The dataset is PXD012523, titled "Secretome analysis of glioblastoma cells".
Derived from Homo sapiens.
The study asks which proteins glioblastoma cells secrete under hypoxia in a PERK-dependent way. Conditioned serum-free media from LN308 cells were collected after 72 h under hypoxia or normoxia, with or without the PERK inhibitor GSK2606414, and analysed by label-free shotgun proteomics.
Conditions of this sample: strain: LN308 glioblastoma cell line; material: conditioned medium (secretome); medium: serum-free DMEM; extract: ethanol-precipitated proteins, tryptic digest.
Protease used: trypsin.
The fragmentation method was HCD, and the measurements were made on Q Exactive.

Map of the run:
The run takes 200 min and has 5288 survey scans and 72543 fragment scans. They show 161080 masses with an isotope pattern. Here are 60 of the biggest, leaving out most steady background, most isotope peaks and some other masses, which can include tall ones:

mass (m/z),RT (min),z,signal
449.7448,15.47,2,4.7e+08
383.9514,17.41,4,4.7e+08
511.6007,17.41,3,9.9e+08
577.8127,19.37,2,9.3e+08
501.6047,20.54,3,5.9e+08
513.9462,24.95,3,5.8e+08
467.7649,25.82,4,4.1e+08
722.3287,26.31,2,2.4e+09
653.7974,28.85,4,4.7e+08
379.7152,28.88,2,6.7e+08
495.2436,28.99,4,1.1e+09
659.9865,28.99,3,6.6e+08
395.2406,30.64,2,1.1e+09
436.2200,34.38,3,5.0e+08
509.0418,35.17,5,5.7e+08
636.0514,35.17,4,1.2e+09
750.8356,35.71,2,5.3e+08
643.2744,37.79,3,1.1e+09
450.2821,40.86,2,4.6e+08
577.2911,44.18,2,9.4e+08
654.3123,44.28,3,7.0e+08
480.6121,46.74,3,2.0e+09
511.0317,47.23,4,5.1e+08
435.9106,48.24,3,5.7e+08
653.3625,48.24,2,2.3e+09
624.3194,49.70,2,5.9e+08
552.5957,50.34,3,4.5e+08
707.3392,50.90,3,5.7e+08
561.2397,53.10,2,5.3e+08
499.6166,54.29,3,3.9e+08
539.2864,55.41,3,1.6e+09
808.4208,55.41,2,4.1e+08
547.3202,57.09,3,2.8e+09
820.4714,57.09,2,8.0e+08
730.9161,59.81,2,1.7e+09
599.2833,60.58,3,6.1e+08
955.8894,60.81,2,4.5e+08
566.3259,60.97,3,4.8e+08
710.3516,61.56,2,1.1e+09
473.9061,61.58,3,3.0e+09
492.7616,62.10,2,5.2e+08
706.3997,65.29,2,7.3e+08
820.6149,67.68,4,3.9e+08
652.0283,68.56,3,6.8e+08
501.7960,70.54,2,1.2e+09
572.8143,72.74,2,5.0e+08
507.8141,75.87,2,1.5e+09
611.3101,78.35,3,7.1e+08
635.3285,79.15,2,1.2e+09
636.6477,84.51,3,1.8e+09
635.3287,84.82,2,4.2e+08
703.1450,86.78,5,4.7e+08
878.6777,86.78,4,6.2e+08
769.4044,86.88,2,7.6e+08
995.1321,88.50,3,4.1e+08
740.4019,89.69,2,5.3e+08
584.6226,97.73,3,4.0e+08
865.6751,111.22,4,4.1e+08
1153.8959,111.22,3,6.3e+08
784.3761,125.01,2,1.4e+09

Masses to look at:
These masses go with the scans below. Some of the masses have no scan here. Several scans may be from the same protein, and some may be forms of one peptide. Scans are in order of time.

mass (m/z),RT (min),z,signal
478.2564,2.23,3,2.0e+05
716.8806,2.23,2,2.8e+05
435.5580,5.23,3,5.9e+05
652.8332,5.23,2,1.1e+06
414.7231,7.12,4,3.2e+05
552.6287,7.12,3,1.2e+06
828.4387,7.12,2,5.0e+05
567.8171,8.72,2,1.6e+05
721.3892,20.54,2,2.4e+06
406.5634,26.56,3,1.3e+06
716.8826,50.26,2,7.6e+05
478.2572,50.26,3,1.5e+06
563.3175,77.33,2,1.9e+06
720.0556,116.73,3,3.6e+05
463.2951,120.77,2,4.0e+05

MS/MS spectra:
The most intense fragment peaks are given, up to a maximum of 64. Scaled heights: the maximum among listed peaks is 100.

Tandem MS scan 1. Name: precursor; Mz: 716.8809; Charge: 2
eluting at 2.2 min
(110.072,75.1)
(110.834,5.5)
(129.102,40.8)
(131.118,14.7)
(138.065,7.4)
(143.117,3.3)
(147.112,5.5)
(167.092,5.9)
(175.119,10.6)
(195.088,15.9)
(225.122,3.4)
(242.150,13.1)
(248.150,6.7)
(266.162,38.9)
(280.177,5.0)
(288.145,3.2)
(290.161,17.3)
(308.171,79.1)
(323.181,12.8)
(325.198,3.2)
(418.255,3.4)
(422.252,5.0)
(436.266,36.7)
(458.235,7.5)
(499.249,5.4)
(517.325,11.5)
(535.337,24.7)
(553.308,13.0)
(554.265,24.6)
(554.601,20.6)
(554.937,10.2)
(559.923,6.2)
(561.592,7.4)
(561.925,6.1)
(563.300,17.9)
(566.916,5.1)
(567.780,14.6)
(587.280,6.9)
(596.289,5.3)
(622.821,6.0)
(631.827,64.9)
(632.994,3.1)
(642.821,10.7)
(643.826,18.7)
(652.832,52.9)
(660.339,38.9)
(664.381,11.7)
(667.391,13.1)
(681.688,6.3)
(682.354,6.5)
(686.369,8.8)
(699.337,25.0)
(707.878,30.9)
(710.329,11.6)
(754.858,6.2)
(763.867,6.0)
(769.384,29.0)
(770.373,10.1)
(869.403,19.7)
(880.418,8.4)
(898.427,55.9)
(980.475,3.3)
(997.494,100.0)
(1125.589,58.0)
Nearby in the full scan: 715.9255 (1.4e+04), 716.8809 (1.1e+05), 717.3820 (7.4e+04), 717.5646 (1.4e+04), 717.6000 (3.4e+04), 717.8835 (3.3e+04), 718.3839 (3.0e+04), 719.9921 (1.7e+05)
Identified fragments: y1 at 147.112; y4 at 553.308; y5 at 682.354; y6 at 769.384; y7 at 898.427; y8 at 997.494; y8(2+) at 499.249; y9 at 1125.589; y9(2+) at 563.300; y10(2+) at 631.827; y11(2+) at 660.339; b3 at 308.171; b4 at 436.266; b5 at 535.337; b6 at 664.381; b11(2+) at 643.826; y1-H2O at 129.102; y7-H2O at 880.418; y8-NH3 at 980.475; y10-H2O(2+) at 622.821; b3-H2O at 290.161; b4-H2O at 418.255; b5-H2O at 517.325; a2 at 143.117; a3 at 280.177; precursor-H2O(2+) at 707.878; int GH-CO at 167.092; int GH at 195.088; int HK at 266.162; int GHK at 323.181; int GHKV at 422.252; H immonium at 110.072
Interpretation: IGHKVESESYRK
Estimated probability: 0.99
Source protein: Enolase-phosphatase E1 (ENOPH1, Q9UHY7)

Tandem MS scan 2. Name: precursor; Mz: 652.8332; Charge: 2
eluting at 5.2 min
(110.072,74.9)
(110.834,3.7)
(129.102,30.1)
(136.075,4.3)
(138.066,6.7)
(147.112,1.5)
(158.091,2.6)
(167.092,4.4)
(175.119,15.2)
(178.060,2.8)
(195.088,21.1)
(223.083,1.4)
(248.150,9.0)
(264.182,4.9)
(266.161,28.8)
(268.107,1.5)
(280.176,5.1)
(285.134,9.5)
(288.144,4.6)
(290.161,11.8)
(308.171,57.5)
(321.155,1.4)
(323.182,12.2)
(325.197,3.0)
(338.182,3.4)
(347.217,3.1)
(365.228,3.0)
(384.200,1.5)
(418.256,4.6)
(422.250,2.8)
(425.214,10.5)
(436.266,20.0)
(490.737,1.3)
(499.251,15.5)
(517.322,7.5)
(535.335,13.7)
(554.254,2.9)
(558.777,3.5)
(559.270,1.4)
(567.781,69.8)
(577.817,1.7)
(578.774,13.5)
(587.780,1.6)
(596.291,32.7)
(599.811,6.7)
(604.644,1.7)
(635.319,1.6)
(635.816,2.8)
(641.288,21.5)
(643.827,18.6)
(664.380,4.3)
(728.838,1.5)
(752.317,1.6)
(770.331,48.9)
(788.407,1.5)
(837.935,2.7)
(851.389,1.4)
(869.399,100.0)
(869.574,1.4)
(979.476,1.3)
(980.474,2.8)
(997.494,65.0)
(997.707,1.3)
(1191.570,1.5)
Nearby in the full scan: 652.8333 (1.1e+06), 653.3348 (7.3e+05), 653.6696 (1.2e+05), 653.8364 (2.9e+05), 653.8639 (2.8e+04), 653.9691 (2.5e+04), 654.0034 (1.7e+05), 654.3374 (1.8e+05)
Against scan 1, this peptide measures about 128.10 Da lighter. Shared peaks include that scan's b3, b4, b5 and b6. Shifted by that mass: that scan's y4 to 425.214 (y3 here), y5 to 554.254 (y4 here), y6 to 641.288 (y5 here), y7 to 770.331 (y6 here), y8 to 869.399 (y7 here).
Identified fragments: y1 at 175.119; y2 at 338.182; y3 at 425.214; y4 at 554.254; y5 at 641.288; y6 at 770.331; y7 at 869.399; y8 at 997.494; y8(2+) at 499.251; y9(2+) at 567.781; y10 at 1191.570; y10(2+) at 596.291; b3 at 308.171; b4 at 436.266; b5 at 535.335; b6 at 664.380; y1-NH3 at 158.091; y2-NH3 at 321.155; y6-H2O at 752.317; y7-H2O at 851.389; y8-H2O at 979.476; y8-NH3 at 980.474; y8-NH3(2+) at 490.737; y9-H2O(2+) at 558.777; y9-NH3(2+) at 559.270; y10-NH3(2+) at 587.780; b3-H2O at 290.161; b4-H2O at 418.256; b5-H2O at 517.322; a3 at 280.176; precursor-H2O(2+) at 643.827; int GH-CO at 167.092; int GH at 195.088; int HK at 266.161; int GHK at 323.182; int HKV at 365.228; int GHKV at 422.250; H immonium at 110.072; Y immonium at 136.075
Interpretation: IGHKVESESYR
Estimated probability: 0.99
Source protein: Enolase-phosphatase E1 (ENOPH1, Q9UHY7)

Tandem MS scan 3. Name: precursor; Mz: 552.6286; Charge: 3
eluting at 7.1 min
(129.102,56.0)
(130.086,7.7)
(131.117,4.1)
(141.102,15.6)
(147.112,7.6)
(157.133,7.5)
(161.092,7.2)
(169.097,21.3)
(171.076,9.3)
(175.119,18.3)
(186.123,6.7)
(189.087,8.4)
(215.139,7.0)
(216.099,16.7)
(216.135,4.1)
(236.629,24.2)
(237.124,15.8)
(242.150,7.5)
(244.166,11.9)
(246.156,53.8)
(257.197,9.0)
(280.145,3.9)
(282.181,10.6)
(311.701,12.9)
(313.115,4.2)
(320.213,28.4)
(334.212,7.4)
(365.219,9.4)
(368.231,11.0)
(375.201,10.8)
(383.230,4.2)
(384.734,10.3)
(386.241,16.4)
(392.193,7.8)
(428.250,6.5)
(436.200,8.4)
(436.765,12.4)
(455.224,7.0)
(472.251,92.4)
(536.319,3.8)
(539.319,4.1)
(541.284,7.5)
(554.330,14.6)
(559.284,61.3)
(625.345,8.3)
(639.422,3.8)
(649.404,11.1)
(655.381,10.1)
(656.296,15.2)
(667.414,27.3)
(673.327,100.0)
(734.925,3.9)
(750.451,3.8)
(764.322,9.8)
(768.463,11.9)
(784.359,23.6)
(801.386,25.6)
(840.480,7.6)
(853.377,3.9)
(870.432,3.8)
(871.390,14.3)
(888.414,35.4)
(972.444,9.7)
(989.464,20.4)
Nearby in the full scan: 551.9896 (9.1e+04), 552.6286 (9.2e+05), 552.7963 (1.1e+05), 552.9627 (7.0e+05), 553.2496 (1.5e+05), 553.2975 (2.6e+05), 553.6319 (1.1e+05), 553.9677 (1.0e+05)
Identified fragments: y1 at 175.119; y2 at 246.156; y3 at 375.201; y4 at 472.251; y4(2+) at 236.629; y5 at 559.284; y5(2+) at 280.145; y6 at 673.327; y7 at 801.386; y8 at 888.414; y9 at 989.464; b2 at 257.197; b2(2+) at 129.102; b3 at 386.241; b4(2+) at 242.150; b5 at 554.330; b6 at 667.414; b6(2+) at 334.212; b7 at 768.463; b7(2+) at 384.734; b8(2+) at 428.250; y4-NH3 at 455.224; y6-NH3 at 656.296; y7-NH3 at 784.359; y7-H2O(2+) at 392.193; y8-NH3 at 871.390; y8-NH3(2+) at 436.200; y9-NH3 at 972.444; b3-H2O at 368.231; b5-H2O at 536.319; b6-H2O at 649.404; b7-H2O at 750.451; a6 at 639.422; int PA-CO at 141.102; int TS-CO at 161.092; int PA at 169.097; int TS-H2O at 171.076; int TS at 189.087; int IT at 215.139; int SQ at 216.099; int PAI at 282.181; int PAIT at 383.230
Interpretation: KKEPAITSQNSPEAR
Estimated probability: 0.99
Source protein: Transcription elongation factor A protein 1 (TCEA1, P23193)

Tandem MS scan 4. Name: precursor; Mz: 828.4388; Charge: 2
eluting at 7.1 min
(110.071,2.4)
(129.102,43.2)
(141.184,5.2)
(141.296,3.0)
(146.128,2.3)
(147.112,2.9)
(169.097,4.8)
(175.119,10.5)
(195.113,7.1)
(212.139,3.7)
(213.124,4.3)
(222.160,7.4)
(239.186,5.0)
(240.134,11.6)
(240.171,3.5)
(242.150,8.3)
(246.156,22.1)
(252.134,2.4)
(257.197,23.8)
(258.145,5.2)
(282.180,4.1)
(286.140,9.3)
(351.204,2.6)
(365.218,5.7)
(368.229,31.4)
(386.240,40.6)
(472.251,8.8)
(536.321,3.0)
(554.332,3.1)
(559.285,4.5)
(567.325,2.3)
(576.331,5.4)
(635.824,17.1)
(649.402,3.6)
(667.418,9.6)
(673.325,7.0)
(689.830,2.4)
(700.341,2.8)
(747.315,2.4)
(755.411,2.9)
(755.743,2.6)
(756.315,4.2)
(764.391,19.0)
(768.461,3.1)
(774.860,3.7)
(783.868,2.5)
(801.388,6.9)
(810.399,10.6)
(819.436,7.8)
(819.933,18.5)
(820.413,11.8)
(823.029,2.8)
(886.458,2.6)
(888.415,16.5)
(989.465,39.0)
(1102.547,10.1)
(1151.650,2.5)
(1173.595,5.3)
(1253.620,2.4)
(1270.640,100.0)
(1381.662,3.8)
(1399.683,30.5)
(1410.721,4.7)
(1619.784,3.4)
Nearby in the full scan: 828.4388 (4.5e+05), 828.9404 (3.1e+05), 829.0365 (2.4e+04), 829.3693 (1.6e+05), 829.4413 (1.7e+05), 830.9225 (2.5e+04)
The same neutral mass as scan 3, in a different charge state and at about the same time. The peaks in common include scan 3's y1, y2, y4, y5, y6, y7, y8 and y9.
Identified fragments: y1 at 175.119; y2 at 246.156; y4 at 472.251; y5 at 559.285; y6 at 673.325; y7 at 801.388; y8 at 888.415; y9 at 989.465; y10 at 1102.547; y11 at 1173.595; y12 at 1270.640; y12(2+) at 635.824; y13 at 1399.683; y13(2+) at 700.341; y14(2+) at 764.391; b2 at 257.197; b3 at 386.240; b5 at 554.332; b6 at 667.418; b7 at 768.461; b13 at 1410.721; y12-NH3 at 1253.620; y13-H2O at 1381.662; b2-H2O at 239.186; b2-NH3 at 240.171; b3-H2O at 368.229; b5-H2O at 536.321; b6-H2O at 649.402; precursor-H2O(2+) at 819.436; precursor-NH3(2+) at 819.933; int PA at 169.097; int KE-H2O at 240.134; int KE at 258.145; int PAI at 282.180
Interpretation: KKEPAITSQNSPEAR
Estimated probability: 0.99
Source protein: Transcription elongation factor A protein 1 (TCEA1, P23193)

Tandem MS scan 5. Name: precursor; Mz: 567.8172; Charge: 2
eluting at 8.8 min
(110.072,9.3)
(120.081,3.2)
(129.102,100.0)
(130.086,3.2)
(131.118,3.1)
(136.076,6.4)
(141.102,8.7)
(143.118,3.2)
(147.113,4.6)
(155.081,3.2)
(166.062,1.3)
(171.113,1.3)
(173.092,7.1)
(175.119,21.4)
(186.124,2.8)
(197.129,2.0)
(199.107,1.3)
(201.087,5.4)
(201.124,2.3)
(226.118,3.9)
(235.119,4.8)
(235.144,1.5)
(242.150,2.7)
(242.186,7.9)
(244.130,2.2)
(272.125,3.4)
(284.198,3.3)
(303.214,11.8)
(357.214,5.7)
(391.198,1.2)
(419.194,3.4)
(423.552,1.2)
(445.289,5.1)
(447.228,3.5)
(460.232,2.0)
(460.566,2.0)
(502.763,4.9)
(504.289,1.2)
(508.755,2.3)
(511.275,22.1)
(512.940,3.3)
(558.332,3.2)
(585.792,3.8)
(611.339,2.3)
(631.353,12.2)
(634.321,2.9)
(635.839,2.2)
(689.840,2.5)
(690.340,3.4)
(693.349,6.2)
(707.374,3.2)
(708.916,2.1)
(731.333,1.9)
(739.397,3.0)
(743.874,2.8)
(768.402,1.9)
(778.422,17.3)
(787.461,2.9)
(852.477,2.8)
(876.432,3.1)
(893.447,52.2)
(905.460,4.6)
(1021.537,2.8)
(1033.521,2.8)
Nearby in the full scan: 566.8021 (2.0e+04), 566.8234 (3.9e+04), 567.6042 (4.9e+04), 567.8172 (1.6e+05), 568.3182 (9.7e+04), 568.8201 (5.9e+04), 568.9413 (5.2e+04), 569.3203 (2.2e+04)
Identified fragments: y1 at 175.119; y2 at 303.214; y4 at 445.289; y6 at 631.353; y7 at 778.422; y8 at 893.447; y8(2+) at 447.228; y9 at 1021.537; y9(2+) at 511.275; b2 at 242.186; b3 at 357.214; b6 at 690.340; y9-NH3(2+) at 502.763; int EA-CO at 173.092; int EA at 201.087; int KD at 244.130; int EAA at 272.125; int KDF at 391.198; F immonium at 120.081
Interpretation: IKDFGEAAKR
Estimated probability: 0.99
Source protein: Serine/threonine-protein phosphatase 1 regulatory subunit 10 (PPP1R10, Q96QC0)

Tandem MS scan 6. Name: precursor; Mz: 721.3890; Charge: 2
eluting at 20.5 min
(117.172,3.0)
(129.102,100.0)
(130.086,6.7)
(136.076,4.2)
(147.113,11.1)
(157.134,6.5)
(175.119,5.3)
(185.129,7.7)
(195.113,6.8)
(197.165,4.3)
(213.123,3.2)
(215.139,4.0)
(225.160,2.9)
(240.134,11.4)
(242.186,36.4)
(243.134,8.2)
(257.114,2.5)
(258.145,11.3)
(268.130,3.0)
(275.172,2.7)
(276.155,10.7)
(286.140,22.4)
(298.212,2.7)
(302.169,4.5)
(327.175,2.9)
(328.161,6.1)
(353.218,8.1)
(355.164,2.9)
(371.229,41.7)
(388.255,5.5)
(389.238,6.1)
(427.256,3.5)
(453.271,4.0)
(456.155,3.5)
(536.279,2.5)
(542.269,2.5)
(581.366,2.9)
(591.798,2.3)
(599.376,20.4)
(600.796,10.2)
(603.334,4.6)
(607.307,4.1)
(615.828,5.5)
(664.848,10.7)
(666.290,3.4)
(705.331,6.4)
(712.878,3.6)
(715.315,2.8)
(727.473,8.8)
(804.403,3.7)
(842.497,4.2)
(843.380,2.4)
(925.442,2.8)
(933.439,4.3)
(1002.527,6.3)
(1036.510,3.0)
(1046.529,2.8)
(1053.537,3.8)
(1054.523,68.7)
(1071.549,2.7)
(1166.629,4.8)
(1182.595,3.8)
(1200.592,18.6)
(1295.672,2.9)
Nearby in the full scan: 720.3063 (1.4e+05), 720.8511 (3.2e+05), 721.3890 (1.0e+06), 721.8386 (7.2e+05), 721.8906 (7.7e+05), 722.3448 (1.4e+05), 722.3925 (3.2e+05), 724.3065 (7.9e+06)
Identified fragments: y1 at 147.113; y5 at 599.376; y6 at 727.473; y7 at 842.497; b7 at 715.315; b11 at 1182.595; b11(2+) at 591.798; b12 at 1295.672; y1-H2O at 129.102; y1-NH3 at 130.086; y2-H2O at 242.186; y5-H2O at 581.366; precursor-NH3(2+) at 712.878
Interpretation: [Carbamidomethyl]-MGSGPIDKPELLK
Estimated probability: 0.15
Runners-up: [Carbamidomethyl]-MGSGPIDPKELLK [0.10]; LKEPHTMSRSQK [0.05]

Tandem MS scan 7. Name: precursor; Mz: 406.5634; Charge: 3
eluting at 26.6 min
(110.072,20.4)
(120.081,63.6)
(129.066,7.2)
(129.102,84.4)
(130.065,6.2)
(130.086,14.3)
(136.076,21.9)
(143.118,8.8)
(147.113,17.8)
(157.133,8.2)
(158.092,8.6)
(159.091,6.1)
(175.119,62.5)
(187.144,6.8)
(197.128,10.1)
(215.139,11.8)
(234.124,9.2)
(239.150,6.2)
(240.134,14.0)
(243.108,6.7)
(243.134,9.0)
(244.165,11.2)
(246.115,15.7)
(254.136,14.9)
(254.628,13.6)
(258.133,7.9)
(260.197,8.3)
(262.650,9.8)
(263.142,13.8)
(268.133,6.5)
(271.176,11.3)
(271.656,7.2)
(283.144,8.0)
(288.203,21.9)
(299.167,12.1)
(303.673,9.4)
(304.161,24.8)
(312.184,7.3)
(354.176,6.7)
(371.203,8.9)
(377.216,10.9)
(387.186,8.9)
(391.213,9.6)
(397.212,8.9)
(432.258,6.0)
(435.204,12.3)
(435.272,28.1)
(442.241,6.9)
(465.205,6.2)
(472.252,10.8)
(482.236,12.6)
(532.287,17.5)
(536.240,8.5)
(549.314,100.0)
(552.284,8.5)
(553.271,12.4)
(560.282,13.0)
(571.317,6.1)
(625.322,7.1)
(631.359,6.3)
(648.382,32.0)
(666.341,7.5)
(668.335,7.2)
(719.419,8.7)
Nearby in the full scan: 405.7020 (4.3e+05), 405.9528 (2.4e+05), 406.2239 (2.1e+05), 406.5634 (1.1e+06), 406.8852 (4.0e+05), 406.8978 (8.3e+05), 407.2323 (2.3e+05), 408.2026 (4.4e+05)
Identified fragments: y1 at 175.119; y2 at 288.203; y3 at 435.272; y4 at 549.314; y5 at 648.382; y6 at 719.419; b3 at 371.203; y1-NH3 at 158.092; y2-NH3 at 271.176; y4-NH3 at 532.287; y5-NH3 at 631.359; b2-H2O at 239.150; b2-NH3 at 240.134; b2-H2O(2+) at 120.081; b3-NH3 at 354.176; b4-NH3 at 482.236; b5-H2O at 552.284; b5-NH3 at 553.271; int NQ at 243.108; int KNQA at 442.241
Interpretation: QKNQAVNFLR
Estimated probability: 0.99
Source protein: Charged multivesicular body protein 1b (CHMP1B, Q7LBR1)

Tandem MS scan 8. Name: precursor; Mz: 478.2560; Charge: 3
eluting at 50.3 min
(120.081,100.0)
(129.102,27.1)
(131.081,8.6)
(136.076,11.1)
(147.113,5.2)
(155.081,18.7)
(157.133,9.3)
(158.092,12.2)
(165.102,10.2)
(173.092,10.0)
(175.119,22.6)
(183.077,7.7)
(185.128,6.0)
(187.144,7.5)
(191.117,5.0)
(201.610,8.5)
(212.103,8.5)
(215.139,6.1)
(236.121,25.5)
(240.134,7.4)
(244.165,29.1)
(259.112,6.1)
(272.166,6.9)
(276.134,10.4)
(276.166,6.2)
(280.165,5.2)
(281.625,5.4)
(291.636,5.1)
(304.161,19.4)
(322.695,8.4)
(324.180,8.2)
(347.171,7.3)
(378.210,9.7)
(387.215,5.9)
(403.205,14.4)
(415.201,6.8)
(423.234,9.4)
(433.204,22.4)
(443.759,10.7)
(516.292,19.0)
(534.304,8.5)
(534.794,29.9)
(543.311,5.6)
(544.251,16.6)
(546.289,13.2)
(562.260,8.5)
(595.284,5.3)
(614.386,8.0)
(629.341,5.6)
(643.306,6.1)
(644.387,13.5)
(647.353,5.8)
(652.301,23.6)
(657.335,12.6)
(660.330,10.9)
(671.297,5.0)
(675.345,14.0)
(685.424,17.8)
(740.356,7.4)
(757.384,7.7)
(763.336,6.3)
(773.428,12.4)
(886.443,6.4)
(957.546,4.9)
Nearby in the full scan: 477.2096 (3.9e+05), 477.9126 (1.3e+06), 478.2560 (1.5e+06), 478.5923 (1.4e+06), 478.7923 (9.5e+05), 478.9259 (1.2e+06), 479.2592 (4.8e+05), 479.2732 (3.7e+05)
Identified fragments: y1 at 175.119; y3 at 403.205; y4 at 516.292; y5 at 644.387; y5(2+) at 322.695; y6 at 773.428; y6(2+) at 387.215; y7(2+) at 443.759; y8 at 957.546; y9(2+) at 543.311; b6 at 660.330; y1-NH3 at 158.092; y6-H2O(2+) at 378.210; y9-H2O(2+) at 534.304; y9-NH3(2+) at 534.794; b2-H2O at 183.077; b6-NH3 at 643.306; a2 at 173.092; int AFQ at 347.171; F immonium at 120.081
Interpretation: EAFQALEKLNNR
Estimated probability: 0.99
Source protein: Twinfilin-1 (TWF1, Q12792)

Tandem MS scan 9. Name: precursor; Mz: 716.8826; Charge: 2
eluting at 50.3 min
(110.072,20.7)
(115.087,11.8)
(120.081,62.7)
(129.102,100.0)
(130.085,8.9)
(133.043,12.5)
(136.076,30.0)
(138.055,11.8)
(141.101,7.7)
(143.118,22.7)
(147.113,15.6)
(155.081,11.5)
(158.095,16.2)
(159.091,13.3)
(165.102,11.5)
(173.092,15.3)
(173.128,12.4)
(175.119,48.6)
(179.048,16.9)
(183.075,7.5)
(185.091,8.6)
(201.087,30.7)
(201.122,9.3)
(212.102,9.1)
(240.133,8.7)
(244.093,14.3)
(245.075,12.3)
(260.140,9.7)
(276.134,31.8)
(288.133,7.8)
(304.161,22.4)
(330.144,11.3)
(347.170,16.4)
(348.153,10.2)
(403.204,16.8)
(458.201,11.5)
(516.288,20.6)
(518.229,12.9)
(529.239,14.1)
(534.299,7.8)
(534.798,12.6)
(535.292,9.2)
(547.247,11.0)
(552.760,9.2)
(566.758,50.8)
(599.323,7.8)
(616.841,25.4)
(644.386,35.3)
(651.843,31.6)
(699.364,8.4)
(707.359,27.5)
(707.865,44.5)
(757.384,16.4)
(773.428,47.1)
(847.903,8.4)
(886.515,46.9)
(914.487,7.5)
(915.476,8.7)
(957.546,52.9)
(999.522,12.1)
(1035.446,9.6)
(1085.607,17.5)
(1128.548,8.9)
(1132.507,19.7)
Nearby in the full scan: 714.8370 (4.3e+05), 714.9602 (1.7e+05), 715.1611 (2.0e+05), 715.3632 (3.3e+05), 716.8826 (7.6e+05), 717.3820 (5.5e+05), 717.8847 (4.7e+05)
The same neutral mass as scan 8, in a different charge state and at about the same time. Shared peaks include that scan's y1, y3, y4, y5, y6 and y8.
Identified fragments: y1 at 175.119; y3 at 403.204; y4 at 516.288; y5 at 644.386; y6 at 773.428; y7 at 886.515; y8 at 957.546; y9 at 1085.607; y10(2+) at 616.841; b2 at 201.087; b3 at 348.153; b5 at 547.247; y1-NH3 at 158.095; y9-H2O(2+) at 534.299; y9-NH3(2+) at 534.798; b2-H2O at 183.075; b3-H2O at 330.144; b4-H2O at 458.201; b5-H2O at 529.239; a2 at 173.092; int FQ at 276.134; int AFQ at 347.170; F immonium at 120.081
Interpretation: EAFQALEKLNNR
Estimated probability: 0.99
Source protein: Twinfilin-1 (TWF1, Q12792)

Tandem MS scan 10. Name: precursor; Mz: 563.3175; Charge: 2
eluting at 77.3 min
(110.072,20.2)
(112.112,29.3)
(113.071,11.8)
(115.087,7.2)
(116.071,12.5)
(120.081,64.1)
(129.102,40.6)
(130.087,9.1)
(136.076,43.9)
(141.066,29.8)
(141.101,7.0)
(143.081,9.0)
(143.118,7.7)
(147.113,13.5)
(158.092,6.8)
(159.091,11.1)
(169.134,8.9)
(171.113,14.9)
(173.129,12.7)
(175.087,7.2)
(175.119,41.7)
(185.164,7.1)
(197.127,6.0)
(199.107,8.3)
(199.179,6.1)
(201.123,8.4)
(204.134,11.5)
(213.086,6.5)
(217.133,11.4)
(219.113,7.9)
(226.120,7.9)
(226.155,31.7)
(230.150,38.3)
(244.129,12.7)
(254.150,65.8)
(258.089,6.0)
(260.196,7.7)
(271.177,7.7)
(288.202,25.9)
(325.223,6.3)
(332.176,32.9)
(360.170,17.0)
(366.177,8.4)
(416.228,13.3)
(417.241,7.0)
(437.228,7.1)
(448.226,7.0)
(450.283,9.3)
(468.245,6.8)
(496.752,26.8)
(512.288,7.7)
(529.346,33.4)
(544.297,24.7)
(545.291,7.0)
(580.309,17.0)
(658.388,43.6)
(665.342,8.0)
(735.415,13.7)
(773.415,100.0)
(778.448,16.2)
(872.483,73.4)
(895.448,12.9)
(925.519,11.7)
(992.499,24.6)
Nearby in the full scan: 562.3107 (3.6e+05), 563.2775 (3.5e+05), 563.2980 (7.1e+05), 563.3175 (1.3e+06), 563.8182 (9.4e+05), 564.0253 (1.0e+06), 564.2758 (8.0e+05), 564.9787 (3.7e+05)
Identified fragments: y1 at 175.119; y2 at 288.202; y5 at 529.346; y6 at 658.388; y7 at 773.415; y8 at 872.483; b2 at 141.066; b3 at 254.150; b5 at 468.245; y1-NH3 at 158.092; y2-NH3 at 271.177; a2 at 113.071; a3 at 226.155
Interpretation: [Delta:H(2)C(2)]-GGIVDEGALLR
Estimated probability: 0.85
Source protein: D-3-phosphoglycerate dehydrogenase (PHGDH, O43175)

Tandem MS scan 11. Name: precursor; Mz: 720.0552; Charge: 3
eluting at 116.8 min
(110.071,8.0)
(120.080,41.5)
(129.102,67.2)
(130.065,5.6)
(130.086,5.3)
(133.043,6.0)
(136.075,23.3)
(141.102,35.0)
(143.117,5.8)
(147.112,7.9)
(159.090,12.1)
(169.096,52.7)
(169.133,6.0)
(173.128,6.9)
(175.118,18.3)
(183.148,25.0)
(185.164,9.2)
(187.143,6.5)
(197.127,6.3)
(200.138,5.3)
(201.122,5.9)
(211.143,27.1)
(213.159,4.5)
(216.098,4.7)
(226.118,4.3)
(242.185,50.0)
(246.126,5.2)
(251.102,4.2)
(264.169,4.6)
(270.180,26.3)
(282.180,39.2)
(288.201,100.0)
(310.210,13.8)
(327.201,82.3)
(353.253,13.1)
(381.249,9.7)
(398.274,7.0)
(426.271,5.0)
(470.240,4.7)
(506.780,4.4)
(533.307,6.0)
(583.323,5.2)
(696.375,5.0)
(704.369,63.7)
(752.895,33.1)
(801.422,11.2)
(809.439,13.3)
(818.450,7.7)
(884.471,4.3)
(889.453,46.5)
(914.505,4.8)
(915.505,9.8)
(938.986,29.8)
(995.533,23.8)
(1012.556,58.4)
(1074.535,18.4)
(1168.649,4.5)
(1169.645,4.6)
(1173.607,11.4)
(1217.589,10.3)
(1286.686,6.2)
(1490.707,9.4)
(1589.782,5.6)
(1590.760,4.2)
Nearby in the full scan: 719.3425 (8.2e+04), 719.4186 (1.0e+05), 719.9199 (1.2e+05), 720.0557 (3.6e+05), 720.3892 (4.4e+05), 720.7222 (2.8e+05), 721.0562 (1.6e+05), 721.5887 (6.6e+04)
Identified fragments: y1 at 175.118; y2 at 288.201; y6 at 704.369; y13(2+) at 752.895; y14(2+) at 809.439; y15(2+) at 889.453; y16(2+) at 938.986; y17(2+) at 995.533; y18(3+) at 696.375; b2 at 169.096; b3 at 282.180; b4 at 381.249; b3-H2O at 264.169; a2 at 141.102; a4 at 353.253; int PV-CO at 169.133; int PL-CO at 183.148; int LV-CO at 185.164; int PV at 197.127; int PL at 211.143; int LV at 213.159; int PLV at 310.210; int PLVC[Carbamidomethyl] at 470.240; int PLVC[Carbamidomethyl]L at 583.323; F immonium at 120.080; C(cam) immonium at 133.043
Interpretation: APLVC[Carbamidomethyl]LPVFVSRDPGFDLR
Estimated probability: 0.90
Source protein: Ester hydrolase C11orf54 (C11orf54, Q9H0W9)

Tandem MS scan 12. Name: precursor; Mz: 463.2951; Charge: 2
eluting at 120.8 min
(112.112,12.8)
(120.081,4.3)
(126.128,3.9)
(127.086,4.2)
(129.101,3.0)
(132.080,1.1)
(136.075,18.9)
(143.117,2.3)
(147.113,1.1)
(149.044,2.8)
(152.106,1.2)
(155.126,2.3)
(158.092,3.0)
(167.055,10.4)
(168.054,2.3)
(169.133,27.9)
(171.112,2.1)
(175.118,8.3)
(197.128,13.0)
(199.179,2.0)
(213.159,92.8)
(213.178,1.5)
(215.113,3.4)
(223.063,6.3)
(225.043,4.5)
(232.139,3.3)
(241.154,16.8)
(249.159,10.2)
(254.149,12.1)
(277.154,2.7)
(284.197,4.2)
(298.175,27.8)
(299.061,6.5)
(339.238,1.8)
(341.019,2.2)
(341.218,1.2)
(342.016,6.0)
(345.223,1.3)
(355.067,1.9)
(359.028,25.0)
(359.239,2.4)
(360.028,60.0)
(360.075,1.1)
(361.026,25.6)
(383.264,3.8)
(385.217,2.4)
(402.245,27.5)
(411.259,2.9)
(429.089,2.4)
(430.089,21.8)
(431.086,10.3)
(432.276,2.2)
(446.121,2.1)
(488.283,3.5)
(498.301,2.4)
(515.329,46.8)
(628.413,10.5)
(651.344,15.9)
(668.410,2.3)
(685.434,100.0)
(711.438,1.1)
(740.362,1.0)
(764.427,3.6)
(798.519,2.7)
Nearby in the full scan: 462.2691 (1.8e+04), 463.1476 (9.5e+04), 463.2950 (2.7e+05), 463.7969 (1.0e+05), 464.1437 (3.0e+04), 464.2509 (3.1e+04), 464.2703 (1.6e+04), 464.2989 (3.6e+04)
Identified fragments: y1 at 175.118; y2 at 232.139; y3 at 345.223; y4 at 402.245; y5 at 515.329; y6 at 628.413; y7 at 685.434; y8 at 798.519; b2 at 241.154; b3 at 298.175; b4 at 411.259; y1-NH3 at 158.092; y2-NH3 at 215.113; y4-NH3 at 385.217; y5-NH3 at 498.301; y7-NH3 at 668.410; a2 at 213.159; a4 at 383.264; int LG-CO at 143.117; int LG at 171.112; int LGI at 284.197; int GILG at 341.218
Interpretation: [Delta:H(2)C(2)]-TLGILGLGR
Estimated probability: 0.85
Source protein: D-3-phosphoglycerate dehydrogenase (PHGDH, O43175) (or a close relative)

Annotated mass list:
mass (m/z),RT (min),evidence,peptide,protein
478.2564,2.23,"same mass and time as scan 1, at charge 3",IGHKVESESYRK,ENOPH1
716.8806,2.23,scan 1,IGHKVESESYRK,ENOPH1
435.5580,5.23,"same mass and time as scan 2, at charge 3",IGHKVESESYR,ENOPH1
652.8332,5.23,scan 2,IGHKVESESYR,ENOPH1
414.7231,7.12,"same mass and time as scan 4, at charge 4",KKEPAITSQNSPEAR,TCEA1
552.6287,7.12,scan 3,KKEPAITSQNSPEAR,TCEA1
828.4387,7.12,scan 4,KKEPAITSQNSPEAR,TCEA1
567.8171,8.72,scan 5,IKDFGEAAKR,PPP1R10
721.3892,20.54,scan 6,[Carbamidomethyl]-MGSGPIDKPELLK (only a guess),-
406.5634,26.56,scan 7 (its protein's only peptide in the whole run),QKNQAVNFLR,CHMP1B (rests on one peptide)
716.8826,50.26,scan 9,EAFQALEKLNNR,TWF1
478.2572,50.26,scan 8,EAFQALEKLNNR,TWF1
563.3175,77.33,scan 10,[Delta:H(2)C(2)]-GGIVDEGALLR,PHGDH
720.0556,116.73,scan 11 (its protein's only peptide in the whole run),APLVC[Carbamidomethyl]LPVFVSRDPGFDLR,C11orf54 (rests on one peptide)
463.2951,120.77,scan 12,[Delta:H(2)C(2)]-TLGILGLGR,PHGDH (or a close relative)

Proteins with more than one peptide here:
- Scans 1 and 2: 2 peptides of Enolase-phosphatase E1 (ENOPH1, Q9UHY7). These scans cover residues 184-195 of its 261 residues.
- Scans 10 and 12: 2 peptides of D-3-phosphoglycerate dehydrogenase (PHGDH, O43175). These scans cover residues 147-155 and 237-247 of its 533 residues. 1 of the peptides could also come from a close relative.